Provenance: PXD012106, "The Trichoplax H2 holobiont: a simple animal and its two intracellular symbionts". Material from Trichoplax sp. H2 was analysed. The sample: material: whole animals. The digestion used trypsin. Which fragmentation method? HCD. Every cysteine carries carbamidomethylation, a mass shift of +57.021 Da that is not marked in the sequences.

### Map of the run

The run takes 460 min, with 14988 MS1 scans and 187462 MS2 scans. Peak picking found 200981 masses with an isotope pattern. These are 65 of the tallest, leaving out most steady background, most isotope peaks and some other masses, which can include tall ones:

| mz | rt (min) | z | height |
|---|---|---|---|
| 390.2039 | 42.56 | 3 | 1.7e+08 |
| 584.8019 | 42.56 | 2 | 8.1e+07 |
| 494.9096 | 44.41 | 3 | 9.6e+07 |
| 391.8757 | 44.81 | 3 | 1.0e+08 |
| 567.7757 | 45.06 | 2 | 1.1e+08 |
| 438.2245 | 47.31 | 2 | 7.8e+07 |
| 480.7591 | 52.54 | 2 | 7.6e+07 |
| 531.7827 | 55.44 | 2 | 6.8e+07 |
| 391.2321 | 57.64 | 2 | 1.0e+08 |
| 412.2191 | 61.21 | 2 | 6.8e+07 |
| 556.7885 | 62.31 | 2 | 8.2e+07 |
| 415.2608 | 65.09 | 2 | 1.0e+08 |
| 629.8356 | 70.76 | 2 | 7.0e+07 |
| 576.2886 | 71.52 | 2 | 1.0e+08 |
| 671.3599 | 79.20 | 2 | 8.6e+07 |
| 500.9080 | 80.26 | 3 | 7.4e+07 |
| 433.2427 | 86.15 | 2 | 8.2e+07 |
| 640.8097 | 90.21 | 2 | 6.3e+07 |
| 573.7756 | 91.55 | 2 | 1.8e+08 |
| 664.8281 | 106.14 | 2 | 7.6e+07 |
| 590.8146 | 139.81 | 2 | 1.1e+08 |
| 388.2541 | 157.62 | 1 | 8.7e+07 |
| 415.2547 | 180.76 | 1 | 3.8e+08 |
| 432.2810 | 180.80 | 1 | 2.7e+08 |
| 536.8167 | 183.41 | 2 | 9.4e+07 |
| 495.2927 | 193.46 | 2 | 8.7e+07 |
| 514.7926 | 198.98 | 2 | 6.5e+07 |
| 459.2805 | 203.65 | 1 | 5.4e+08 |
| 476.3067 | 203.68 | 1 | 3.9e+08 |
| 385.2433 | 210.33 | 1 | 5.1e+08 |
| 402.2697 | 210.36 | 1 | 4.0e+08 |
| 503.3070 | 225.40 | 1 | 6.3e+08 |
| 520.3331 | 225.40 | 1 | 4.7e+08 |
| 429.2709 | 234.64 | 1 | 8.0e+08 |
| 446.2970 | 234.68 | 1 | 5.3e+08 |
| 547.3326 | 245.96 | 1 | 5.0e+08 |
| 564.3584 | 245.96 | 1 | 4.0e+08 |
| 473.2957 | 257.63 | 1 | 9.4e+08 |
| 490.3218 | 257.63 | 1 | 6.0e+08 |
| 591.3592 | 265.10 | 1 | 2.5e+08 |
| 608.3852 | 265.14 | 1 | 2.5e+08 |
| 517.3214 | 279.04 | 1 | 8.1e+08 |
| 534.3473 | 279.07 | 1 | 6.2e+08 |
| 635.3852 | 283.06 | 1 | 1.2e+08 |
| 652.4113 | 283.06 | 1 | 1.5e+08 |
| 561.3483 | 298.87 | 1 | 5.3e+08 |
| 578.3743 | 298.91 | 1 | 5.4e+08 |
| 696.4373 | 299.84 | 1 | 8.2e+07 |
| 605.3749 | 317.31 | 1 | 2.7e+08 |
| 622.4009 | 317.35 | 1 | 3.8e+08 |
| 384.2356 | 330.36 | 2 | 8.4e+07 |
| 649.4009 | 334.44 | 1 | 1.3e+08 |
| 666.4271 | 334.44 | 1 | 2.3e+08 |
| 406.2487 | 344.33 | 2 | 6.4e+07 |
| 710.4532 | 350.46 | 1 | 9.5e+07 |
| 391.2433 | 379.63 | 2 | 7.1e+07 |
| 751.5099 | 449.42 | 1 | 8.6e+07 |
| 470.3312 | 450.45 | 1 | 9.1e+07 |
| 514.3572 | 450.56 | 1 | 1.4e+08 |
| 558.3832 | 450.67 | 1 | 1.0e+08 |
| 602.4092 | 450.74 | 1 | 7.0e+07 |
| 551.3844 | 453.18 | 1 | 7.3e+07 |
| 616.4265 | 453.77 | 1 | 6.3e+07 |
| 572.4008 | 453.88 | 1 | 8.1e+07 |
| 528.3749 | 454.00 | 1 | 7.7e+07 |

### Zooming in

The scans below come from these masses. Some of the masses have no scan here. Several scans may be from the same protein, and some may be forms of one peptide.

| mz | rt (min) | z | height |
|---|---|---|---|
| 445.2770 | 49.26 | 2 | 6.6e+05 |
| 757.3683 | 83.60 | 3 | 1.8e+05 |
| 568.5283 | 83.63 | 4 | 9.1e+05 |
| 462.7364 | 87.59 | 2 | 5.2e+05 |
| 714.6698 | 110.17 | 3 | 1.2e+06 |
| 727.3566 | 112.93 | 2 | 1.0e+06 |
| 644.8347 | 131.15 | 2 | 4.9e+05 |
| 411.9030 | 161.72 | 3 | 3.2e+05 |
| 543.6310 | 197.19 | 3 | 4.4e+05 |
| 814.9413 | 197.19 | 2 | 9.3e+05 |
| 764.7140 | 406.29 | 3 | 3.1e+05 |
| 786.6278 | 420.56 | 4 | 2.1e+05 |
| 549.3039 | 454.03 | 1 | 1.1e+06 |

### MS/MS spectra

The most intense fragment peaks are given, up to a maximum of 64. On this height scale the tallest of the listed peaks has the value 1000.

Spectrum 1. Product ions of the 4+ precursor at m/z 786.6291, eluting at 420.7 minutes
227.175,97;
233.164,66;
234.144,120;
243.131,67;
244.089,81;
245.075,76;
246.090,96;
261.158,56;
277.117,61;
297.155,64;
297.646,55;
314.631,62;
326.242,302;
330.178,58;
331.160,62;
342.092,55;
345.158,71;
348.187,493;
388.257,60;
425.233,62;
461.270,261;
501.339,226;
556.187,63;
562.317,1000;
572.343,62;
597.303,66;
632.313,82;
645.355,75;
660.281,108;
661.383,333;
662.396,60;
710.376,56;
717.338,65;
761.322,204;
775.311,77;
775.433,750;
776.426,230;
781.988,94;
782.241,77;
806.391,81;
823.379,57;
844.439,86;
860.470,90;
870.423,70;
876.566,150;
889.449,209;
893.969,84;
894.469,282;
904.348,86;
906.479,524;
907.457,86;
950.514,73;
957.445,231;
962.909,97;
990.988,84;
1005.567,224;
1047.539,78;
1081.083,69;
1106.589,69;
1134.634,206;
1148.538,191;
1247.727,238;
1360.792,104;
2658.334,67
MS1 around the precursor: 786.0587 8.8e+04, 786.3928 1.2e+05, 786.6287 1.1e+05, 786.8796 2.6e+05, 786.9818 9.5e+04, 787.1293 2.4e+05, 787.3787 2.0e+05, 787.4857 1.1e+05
Peak identities: 562.317 (y5), 775.433 (y7), 906.479 (y8), 348.187 (y3), 661.383 (y6), 461.270 (y4), 889.449 (y8-17), 234.144 (y2), 660.281 (b6), 962.909 (b16^2+), 246.090 (internal MN), 904.348 (b8), 244.089 (internal QD), 775.311 (b7), 245.075 (internal DE), 345.158 (internal VMN), 1106.589 (y10), 243.131 (internal EI), 233.164 (internal FI-28), 331.160 (b3), 277.117 (internal EF), 330.178 (y3-18), 261.158 (internal FI)
Putative IDs:
1) TTQDDVDEFISCLRDEITVMNVTINSK (high)
Protein: Pyridoxal-dependent decarboxylase domain-containing protein 1 (TRIADDRAFT_53620, B3RPQ2, Trichoplax adhaerens)
Likely interfering peptide: VLLLEEYLVLLQK (2+, m/z 786.98): 326.242 (b3), 388.257 (y3), 501.339 (y4), 860.470 (b7), 1134.634 (y9), 1247.727 (y10)

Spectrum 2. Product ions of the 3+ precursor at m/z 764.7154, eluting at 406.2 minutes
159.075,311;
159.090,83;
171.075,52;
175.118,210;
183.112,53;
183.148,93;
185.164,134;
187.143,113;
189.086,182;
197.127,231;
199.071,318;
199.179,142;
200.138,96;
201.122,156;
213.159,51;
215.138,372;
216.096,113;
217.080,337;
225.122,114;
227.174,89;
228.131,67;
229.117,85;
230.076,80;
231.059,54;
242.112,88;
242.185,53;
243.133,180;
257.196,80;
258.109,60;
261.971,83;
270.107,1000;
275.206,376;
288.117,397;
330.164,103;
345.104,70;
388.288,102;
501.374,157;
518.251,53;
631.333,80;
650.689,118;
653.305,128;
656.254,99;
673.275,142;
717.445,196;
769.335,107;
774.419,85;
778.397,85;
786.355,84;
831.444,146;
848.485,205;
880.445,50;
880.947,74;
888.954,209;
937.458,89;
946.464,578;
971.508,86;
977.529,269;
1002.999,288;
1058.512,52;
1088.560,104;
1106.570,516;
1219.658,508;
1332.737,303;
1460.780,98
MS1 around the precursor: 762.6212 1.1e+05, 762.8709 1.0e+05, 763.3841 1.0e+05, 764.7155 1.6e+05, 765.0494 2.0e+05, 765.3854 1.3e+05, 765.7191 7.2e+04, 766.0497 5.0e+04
Peak identities: 270.107 (b3-18), 946.464 (y16^2+), 1106.570 (y9), 1219.658 (y10), 288.117 (b3), 275.206 (y2), 215.138 (internal EL-28), 217.080 (internal SE), 199.071 (internal SE-18), 159.075 (b2), 1332.737 (y11), 1002.999 (y17^2+), 977.529 (y8), 888.954 (y15^2+), 848.485 (y7), 717.445 (y6), 189.086 (internal SE-28), 243.133 (internal EL), 501.374 (y4), 201.122 (internal LD-28), 831.444 (y14^2+), 199.179 (internal LL-28), 225.122 (internal EL-18), 216.096 (internal SQ), 1088.560 (y9-18), 330.164 (internal SEL), 388.288 (y3), 1460.780 (y12), 227.174 (internal LL), 937.458 (y16-18^2+), 229.117 (internal LD), 774.419 (y13^2+), 230.076 (internal DN), 257.196 (y2-18), 880.947 (y15-17^2+ M+1), 345.104 (internal DDN), 231.059 (internal DD), 242.185 (internal IK), 1058.512 (y18-18^2+), 880.445 (y15-17^2+)
Putative IDs:
1) ASELDDNSQLLEEMSELIKK (high)
Protein: Pyridoxal-dependent decarboxylase domain-containing protein 1 (TRIADDRAFT_53620, B3RPQ2, Trichoplax adhaerens)

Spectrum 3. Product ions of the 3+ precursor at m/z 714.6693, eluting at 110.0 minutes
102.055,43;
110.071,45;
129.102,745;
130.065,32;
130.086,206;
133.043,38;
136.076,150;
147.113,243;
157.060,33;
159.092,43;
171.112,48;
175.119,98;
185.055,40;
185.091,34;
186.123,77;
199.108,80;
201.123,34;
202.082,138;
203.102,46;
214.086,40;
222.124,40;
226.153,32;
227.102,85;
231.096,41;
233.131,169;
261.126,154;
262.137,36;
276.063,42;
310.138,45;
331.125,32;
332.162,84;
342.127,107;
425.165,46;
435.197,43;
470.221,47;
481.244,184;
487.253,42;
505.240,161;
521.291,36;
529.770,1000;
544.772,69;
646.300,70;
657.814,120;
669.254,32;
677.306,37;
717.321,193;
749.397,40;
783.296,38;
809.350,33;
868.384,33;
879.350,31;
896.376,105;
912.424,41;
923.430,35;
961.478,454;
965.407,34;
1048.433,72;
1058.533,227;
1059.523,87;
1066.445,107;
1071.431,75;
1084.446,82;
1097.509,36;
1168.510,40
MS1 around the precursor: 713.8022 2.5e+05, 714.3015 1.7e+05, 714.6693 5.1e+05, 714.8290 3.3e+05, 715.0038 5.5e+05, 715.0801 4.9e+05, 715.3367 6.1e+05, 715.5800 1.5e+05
Peak identities: 529.770 (y10^2+), 129.102 (y1-18), 961.478 (y9), 147.113 (y1), 1058.533 (y10), 130.086 (y1-17), 481.244 (y9^2+), 202.082 (b2), 1066.445 (b10-18), 896.376 (b8), 1084.446 (b10), 199.108 (internal TP), 171.112 (internal TP-28), 425.165 (internal PPDD), 110.071 (imm. H), 310.138 (internal PPD), 102.055 (imm. E), 185.055 (b2-17), 749.397 (y7), 783.296 (b7), 521.291 (y5), 965.407 (b9-18), 201.123 (internal LS), 868.384 (a8), 669.254 (b6), 331.125 (b3), 879.350 (b8-17)
Putative IDs:
1) SNESNHNLSTPPDDLSSTVK (high)
Protein: Pyridoxal-dependent decarboxylase domain-containing protein 1 (TRIADDRAFT_53620, B3RPQ2, Trichoplax adhaerens)

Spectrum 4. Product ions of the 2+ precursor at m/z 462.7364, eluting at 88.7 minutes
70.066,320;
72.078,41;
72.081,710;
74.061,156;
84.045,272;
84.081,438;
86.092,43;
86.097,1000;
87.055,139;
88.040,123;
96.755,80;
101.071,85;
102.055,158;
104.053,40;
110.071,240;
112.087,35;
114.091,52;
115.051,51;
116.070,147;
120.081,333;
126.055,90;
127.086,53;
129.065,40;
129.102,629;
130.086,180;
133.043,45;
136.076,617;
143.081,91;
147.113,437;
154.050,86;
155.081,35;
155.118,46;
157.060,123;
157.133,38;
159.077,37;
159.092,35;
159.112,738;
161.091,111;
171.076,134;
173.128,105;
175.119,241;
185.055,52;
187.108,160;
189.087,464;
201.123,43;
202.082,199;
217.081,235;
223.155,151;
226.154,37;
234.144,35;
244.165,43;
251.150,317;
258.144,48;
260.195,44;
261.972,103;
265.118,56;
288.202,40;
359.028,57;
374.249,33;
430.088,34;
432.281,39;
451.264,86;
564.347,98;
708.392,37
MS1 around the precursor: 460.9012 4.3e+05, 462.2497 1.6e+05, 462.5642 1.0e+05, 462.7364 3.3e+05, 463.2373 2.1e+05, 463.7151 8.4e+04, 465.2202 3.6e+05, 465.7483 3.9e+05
Peak identities: 86.097 (imm. L/I), 129.102 (y1-18), 189.087 (a2), 84.081 (imm. K-17), 147.113 (y1), 120.081 (imm. F), 84.045 (imm. E-18), 217.081 (b2), 130.086 (y1-17), 102.055 (imm. E), 74.061 (imm. T), 260.195 (y2), 432.281 (y4), 708.392 (y6)
Putative IDs:
1) SEFETAIK (low)
Protein: Pyridoxal-dependent decarboxylase domain-containing protein 1 (TRIADDRAFT_53620, B3RPQ2, Trichoplax adhaerens), if the peptide is right

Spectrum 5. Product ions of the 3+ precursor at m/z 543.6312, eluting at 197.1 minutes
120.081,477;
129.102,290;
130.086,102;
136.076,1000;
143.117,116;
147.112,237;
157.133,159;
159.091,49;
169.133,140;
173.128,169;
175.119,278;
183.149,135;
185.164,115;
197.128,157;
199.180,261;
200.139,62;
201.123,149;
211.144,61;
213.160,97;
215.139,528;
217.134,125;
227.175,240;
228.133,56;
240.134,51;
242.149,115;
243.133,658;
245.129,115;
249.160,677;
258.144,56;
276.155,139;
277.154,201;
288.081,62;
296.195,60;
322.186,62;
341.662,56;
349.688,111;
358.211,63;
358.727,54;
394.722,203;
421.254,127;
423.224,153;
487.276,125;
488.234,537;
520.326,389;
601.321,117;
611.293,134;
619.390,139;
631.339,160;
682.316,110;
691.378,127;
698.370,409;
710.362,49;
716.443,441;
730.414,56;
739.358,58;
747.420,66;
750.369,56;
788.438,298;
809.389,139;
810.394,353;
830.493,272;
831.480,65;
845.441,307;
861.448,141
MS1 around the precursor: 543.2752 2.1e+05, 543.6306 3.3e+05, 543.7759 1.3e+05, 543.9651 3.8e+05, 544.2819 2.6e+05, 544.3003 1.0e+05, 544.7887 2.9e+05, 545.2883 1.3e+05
Peak identities: 120.081 (imm. F), 716.443 (y6), 520.326 (y4), 175.119 (y1), 830.493 (y7), 619.390 (y5), 421.254 (y3), 242.149 (b2), 682.316 (b6-18), 322.186 (y2), 358.727 (y6^2+)
Putative IDs:
1) LQQENSVNPVVVFR (high)
Protein: Pyridoxal-dependent decarboxylase domain-containing protein 1 (TRIADDRAFT_53620, B3RPQ2, Trichoplax adhaerens)

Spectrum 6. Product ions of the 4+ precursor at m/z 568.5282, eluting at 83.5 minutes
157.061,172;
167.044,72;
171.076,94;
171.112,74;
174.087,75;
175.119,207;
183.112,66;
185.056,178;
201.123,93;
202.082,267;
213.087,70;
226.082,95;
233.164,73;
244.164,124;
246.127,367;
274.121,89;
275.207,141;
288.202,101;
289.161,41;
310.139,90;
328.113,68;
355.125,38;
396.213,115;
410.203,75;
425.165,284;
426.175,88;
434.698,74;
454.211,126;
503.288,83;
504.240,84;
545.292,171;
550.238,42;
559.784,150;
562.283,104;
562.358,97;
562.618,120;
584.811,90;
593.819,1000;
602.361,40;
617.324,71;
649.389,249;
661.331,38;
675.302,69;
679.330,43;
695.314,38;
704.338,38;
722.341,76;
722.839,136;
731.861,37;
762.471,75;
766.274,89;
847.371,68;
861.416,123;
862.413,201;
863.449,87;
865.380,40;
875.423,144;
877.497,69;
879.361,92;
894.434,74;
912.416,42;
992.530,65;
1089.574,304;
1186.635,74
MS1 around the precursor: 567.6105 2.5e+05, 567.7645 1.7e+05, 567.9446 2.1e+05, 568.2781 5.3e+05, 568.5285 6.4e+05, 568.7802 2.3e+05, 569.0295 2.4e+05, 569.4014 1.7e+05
Peak identities: 593.819 (y11^2+), 1089.574 (y10), 425.165 (internal PPDD), 202.082 (b2), 649.389 (y6), 185.056 (b2-17), 545.292 (y10^2+), 275.207 (y2), 396.213 (y11^3+), 562.358 (y5), 201.123 (internal LS), 879.361 (b8-17), 310.139 (internal PPD), 584.811 (y11-18^2+), 766.274 (b7-17), 762.471 (y7), 174.087 (a2), 1186.635 (y11), 213.087 (internal PD), 877.497 (y8), 328.113 (internal PDD), 183.112 (internal LS-18), 992.530 (y9)
Putative IDs:
1) SNESNHNLSTPPDDLSSTVKK picked at isotope +1 (fairly high)
Protein: Pyridoxal-dependent decarboxylase domain-containing protein 1 (TRIADDRAFT_53620, B3RPQ2, Trichoplax adhaerens)

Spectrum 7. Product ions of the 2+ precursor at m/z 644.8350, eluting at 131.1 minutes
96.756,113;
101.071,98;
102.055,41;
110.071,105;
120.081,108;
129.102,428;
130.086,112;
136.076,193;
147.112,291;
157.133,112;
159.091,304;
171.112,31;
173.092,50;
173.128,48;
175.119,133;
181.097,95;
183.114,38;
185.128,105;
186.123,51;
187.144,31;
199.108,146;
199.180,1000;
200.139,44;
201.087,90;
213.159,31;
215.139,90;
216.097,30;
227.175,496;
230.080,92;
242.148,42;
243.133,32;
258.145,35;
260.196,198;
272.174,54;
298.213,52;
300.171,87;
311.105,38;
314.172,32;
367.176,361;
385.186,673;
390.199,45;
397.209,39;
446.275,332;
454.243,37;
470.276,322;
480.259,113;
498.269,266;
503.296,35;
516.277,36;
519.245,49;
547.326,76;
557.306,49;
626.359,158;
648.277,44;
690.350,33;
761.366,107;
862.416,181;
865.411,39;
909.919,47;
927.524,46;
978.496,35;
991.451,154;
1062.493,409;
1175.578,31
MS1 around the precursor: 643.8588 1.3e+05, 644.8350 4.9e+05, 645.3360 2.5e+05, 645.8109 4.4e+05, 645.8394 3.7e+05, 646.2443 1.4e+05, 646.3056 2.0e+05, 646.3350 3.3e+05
Peak identities: 199.180 (a2), 227.175 (b2), 129.102 (y1-18), 1062.493 (y9), 147.112 (y1), 862.416 (y7), 991.451 (y8), 130.086 (y1-17), 761.366 (y6), 101.071 (imm. Q), 298.213 (b3), 519.245 (y4), 390.199 (y3), 648.277 (y5), 102.055 (imm. E), 314.172 (internal LAE), 1175.578 (y10)
Putative IDs:
1) LLAETLEEQDK (high)
Protein: Pyridoxal-dependent decarboxylase domain-containing protein 1 (TRIADDRAFT_53620, B3RPQ2, Trichoplax adhaerens)

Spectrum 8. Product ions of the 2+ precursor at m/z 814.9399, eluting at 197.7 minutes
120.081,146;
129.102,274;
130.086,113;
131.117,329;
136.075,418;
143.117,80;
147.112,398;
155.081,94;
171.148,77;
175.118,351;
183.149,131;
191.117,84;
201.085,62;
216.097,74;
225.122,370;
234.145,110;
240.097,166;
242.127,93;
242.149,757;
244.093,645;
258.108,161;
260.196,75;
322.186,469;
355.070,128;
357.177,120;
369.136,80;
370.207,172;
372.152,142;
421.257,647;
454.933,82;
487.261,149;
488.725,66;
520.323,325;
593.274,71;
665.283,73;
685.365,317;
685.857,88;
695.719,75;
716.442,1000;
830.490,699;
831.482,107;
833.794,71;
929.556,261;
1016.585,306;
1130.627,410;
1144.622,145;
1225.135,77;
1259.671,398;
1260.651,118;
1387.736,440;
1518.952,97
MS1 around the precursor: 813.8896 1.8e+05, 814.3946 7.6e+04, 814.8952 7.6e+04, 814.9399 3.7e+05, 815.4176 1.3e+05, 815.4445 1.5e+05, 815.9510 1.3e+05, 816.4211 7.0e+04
Same neutral mass as scan 5, at another charge. The peaks in common include scan 5's b2, y1, y2, y3, y4, y6 and y7.
Peak identities: 716.442 (y6), 242.149 (b2), 830.490 (y7), 421.257 (y3), 244.093 (internal EN), 322.186 (y2), 1387.736 (y12), 1130.627 (y10), 1259.671 (y11), 225.122 (b2-17), 175.118 (y1), 520.323 (y4), 685.365 (y12-18^2+), 1016.585 (y9), 929.556 (y8), 370.207 (b3), 240.097 (internal QE-18), 258.108 (internal QE), 120.081 (imm. F), 372.152 (internal QEN), 685.857 (y12-17^2+), 216.097 (internal EN-28)
Putative IDs:
1) LQQENSVNPVVVFR (high)
Protein: Pyridoxal-dependent decarboxylase domain-containing protein 1 (TRIADDRAFT_53620, B3RPQ2, Trichoplax adhaerens)

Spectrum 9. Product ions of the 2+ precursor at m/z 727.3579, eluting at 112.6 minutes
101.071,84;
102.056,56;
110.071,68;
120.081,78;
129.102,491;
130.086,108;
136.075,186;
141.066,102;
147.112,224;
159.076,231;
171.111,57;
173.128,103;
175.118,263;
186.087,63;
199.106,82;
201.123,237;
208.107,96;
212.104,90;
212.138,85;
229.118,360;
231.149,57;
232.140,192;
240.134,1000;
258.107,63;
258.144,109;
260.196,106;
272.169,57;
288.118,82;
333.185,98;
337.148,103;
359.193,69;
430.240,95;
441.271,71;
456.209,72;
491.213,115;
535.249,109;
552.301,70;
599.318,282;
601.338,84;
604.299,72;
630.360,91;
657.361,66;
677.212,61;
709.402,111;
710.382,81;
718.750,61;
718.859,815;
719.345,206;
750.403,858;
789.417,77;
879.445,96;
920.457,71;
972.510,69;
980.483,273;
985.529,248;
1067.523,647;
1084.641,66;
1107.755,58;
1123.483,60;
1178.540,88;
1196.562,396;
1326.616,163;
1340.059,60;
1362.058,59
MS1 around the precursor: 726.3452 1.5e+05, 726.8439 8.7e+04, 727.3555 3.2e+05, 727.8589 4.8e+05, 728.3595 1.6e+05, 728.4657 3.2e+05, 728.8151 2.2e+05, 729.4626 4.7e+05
Peak identities: 240.134 (b3-18), 750.403 (y6), 1067.523 (y9), 129.102 (y1-18), 1196.562 (y10), 229.118 (internal VE), 980.483 (y8), 201.123 (internal TV), 159.076 (b2), 147.112 (y1), 136.075 (imm. Y), 491.213 (internal EPTY), 258.144 (b3), 130.086 (y1-17), 260.196 (y2), 173.128 (internal TV-28), 141.066 (b2-18), 879.445 (y7), 199.106 (internal PT), 604.299 (internal PTYEL), 456.209 (b5-18), 552.301 (y4), 171.111 (internal PT-28), 102.056 (imm. E)
Putative IDs:
1) GTVESTEPTYELK (high)
Protein: Pyridoxal-dependent decarboxylase domain-containing protein 1 (TRIADDRAFT_53620, B3RPQ2, Trichoplax adhaerens)

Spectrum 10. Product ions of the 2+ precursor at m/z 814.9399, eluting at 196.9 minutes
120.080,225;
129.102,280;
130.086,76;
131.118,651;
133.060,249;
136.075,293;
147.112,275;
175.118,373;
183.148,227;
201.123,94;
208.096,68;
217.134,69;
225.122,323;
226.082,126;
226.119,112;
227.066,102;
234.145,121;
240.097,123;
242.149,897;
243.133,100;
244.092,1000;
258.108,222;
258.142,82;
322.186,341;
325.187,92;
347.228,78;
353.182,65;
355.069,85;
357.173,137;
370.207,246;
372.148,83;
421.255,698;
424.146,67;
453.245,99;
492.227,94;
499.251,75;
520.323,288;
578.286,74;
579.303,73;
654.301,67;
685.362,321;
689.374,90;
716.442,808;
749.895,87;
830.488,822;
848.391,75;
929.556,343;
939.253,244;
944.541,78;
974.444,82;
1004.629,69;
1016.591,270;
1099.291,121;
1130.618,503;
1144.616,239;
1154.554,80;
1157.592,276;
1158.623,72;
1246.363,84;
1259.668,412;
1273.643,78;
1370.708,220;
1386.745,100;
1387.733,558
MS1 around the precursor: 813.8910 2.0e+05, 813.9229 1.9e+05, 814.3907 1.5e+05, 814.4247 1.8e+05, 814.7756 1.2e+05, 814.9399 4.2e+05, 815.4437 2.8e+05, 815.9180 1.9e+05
The same precursor as scan 8. The peaks in common include scan 8's y4, y6, y7, y8, y9, y10, y11 and y12.
Peak identities: 244.092 (internal EN), 242.149 (b2), 830.488 (y7), 716.442 (y6), 421.255 (y3), 1387.733 (y12), 1130.618 (y10), 1259.668 (y11), 175.118 (y1), 929.556 (y8), 322.186 (y2), 225.122 (b2-17), 685.362 (y12-18^2+), 520.323 (y4), 1016.591 (y9), 370.207 (b3), 120.080 (imm. F), 258.108 (internal QE), 1370.708 (y12-17), 226.082 (internal EN-18), 240.097 (internal QE-18), 372.148 (internal QEN), 499.251 (b4), 353.182 (b3-17)
Putative IDs:
1) LQQENSVNPVVVFR (high)
Protein: Pyridoxal-dependent decarboxylase domain-containing protein 1 (TRIADDRAFT_53620, B3RPQ2, Trichoplax adhaerens)

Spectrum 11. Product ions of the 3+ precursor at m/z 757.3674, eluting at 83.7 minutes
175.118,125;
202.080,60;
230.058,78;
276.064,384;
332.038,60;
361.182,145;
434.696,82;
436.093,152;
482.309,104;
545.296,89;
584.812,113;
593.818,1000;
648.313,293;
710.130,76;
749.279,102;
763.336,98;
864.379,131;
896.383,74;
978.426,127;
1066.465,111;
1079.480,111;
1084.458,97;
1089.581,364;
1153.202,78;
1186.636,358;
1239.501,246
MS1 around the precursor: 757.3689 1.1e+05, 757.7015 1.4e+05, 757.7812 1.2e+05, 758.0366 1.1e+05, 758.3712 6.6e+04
Against scan 3, this peptide measures about 128.09 Da heavier. Recurring here: that scan's b2, b8 and b10. Moved by the same mass, divided by the ion's charge: scan 3's y9 to 1089.581 (y10 here), y9^2+ to 545.296 (y10^2+ here), y10 to 1186.636 (y11 here), y10^2+ to 593.818 (y11^2+ here).
Peak identities: 593.818 (y11^2+), 1089.581 (y10), 1186.636 (y11), 584.812 (y11-18^2+), 1066.465 (b10-18), 1084.458 (b10), 545.296 (y10^2+), 896.383 (b8), 202.080 (b2)
Putative IDs:
1) SNESNHNLSTPPDDLSSTVKK (low)
Protein: Pyridoxal-dependent decarboxylase domain-containing protein 1 (TRIADDRAFT_53620, B3RPQ2, Trichoplax adhaerens), if the peptide is right
Likely interfering peptide: CDCTNTDWTGER (2+, m/z 757.78): 175.118 (y1), 276.064 (b2), 361.182 (y3), 436.093 (b3), 648.313 (y5), 763.336 (y6), 864.379 (y7), 978.426 (y8), 1079.480 (y9), 1239.501 (y10)

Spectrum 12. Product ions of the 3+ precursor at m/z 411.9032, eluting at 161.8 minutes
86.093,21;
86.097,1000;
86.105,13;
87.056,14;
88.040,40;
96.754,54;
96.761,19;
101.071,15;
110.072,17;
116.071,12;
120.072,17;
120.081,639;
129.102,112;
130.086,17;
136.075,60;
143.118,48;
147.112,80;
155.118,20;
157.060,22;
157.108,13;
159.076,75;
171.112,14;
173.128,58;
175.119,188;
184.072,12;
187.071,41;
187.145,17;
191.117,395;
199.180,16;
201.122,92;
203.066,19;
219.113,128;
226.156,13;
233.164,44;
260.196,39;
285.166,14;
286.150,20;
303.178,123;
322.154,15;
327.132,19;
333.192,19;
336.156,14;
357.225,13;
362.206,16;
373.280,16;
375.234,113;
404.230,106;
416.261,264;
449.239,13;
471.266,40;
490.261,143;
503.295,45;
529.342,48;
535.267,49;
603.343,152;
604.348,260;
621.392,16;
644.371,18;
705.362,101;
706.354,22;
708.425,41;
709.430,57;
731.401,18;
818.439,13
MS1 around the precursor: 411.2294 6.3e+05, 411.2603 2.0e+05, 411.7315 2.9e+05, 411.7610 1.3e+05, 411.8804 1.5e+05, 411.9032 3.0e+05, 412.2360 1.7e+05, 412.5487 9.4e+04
Peak identities: 86.097 (imm. L/I), 120.081 (imm. F), 191.117 (internal FA-28), 416.261 (y3), 175.119 (y1), 219.113 (internal FA), 303.178 (y2), 404.230 (b4), 705.362 (b7), 529.342 (y4), 143.118 (internal AV-28), 503.295 (b5), 88.040 (imm. D), 286.150 (y2-17), 203.066 (internal SD), 333.192 (b3), 731.401 (y6), 644.371 (y5), 101.071 (imm. Q), 285.166 (y2-18), 171.112 (internal AV), 818.439 (b8), 157.108 (y1-18)
Putative IDs:
1) KGFAVSDILQR (high)
Protein: Pyridoxal-dependent decarboxylase domain-containing protein 1 (TRIADDRAFT_53620, B3RPQ2, Trichoplax adhaerens)

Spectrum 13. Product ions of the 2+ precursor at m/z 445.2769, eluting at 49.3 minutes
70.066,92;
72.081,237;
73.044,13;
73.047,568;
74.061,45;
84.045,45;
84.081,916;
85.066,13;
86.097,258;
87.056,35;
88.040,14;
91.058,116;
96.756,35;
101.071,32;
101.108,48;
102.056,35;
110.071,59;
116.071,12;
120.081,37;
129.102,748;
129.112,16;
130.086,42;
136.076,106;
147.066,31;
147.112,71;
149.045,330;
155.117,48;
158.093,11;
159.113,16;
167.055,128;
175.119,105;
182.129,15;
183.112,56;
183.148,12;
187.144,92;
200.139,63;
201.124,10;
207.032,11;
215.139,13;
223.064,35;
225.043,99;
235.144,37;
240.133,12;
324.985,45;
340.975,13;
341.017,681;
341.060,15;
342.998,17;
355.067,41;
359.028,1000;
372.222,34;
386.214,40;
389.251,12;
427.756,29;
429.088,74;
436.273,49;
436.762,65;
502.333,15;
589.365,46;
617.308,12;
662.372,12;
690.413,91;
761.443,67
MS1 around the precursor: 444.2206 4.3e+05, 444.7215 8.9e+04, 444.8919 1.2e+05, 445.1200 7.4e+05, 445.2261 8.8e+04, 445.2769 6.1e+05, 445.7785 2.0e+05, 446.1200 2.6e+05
Peak identities: 84.081 (imm. K-17), 86.097 (imm. L/I), 175.119 (y1), 690.413 (y6), 761.443 (y7), 436.762 (parent-17^2+), 200.139 (b2), 183.112 (b2-17), 436.273 (parent-18^2+), 101.108 (a1), 589.365 (y5), 74.061 (imm. T), 372.222 (y3-17), 129.112 (imm. R), 502.333 (y4), 182.129 (b2-18), 389.251 (y3), 158.093 (y1-17)
Putative IDs:
1) KATSITLR (fairly high)
Protein: Pyridoxal-dependent decarboxylase domain-containing protein 1 (TRIADDRAFT_53620, B3RPQ2, Trichoplax adhaerens)

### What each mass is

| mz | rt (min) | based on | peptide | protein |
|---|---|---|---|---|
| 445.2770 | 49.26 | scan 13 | KATSITLR | Pyridoxal-dependent decarboxylase domain-containing protein 1 (B3RPQ2) |
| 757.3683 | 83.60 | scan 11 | SNESNHNLSTPPDDLSSTVKK (uncertain) | Pyridoxal-dependent decarboxylase domain-containing protein 1 (B3RPQ2), if the peptide is right |
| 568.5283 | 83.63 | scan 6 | SNESNHNLSTPPDDLSSTVKK picked at isotope +1 | Pyridoxal-dependent decarboxylase domain-containing protein 1 (B3RPQ2) |
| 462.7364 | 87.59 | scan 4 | SEFETAIK (only a guess) | Pyridoxal-dependent decarboxylase domain-containing protein 1 (B3RPQ2), if the peptide is right |
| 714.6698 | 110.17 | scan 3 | SNESNHNLSTPPDDLSSTVK | Pyridoxal-dependent decarboxylase domain-containing protein 1 (B3RPQ2) |
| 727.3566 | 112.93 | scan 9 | GTVESTEPTYELK | Pyridoxal-dependent decarboxylase domain-containing protein 1 (B3RPQ2) |
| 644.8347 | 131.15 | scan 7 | LLAETLEEQDK | Pyridoxal-dependent decarboxylase domain-containing protein 1 (B3RPQ2) |
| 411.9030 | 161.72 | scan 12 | KGFAVSDILQR | Pyridoxal-dependent decarboxylase domain-containing protein 1 (B3RPQ2) |
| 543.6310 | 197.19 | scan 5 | LQQENSVNPVVVFR | Pyridoxal-dependent decarboxylase domain-containing protein 1 (B3RPQ2) |
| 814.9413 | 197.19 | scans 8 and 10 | LQQENSVNPVVVFR | Pyridoxal-dependent decarboxylase domain-containing protein 1 (B3RPQ2) |
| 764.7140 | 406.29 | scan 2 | ASELDDNSQLLEEMSELIKK | Pyridoxal-dependent decarboxylase domain-containing protein 1 (B3RPQ2) |
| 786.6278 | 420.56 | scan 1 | TTQDDVDEFISCLRDEITVMNVTINSK | Pyridoxal-dependent decarboxylase domain-containing protein 1 (B3RPQ2) |
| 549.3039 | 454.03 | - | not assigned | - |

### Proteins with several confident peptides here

- Scans 1, 2, 3, 5, 6, 7, 8, 9, 10, 12 and 13: 9 peptides of Pyridoxal-dependent decarboxylase domain-containing protein 1 (TRIADDRAFT_53620, B3RPQ2, Trichoplax adhaerens). These scans cover residues 71-81, 296-303, 371-384, 391-411, 475-501, 559-569, 606-625 and 679-691 of its 704 residues. Scans 4 and 11 may belong here too.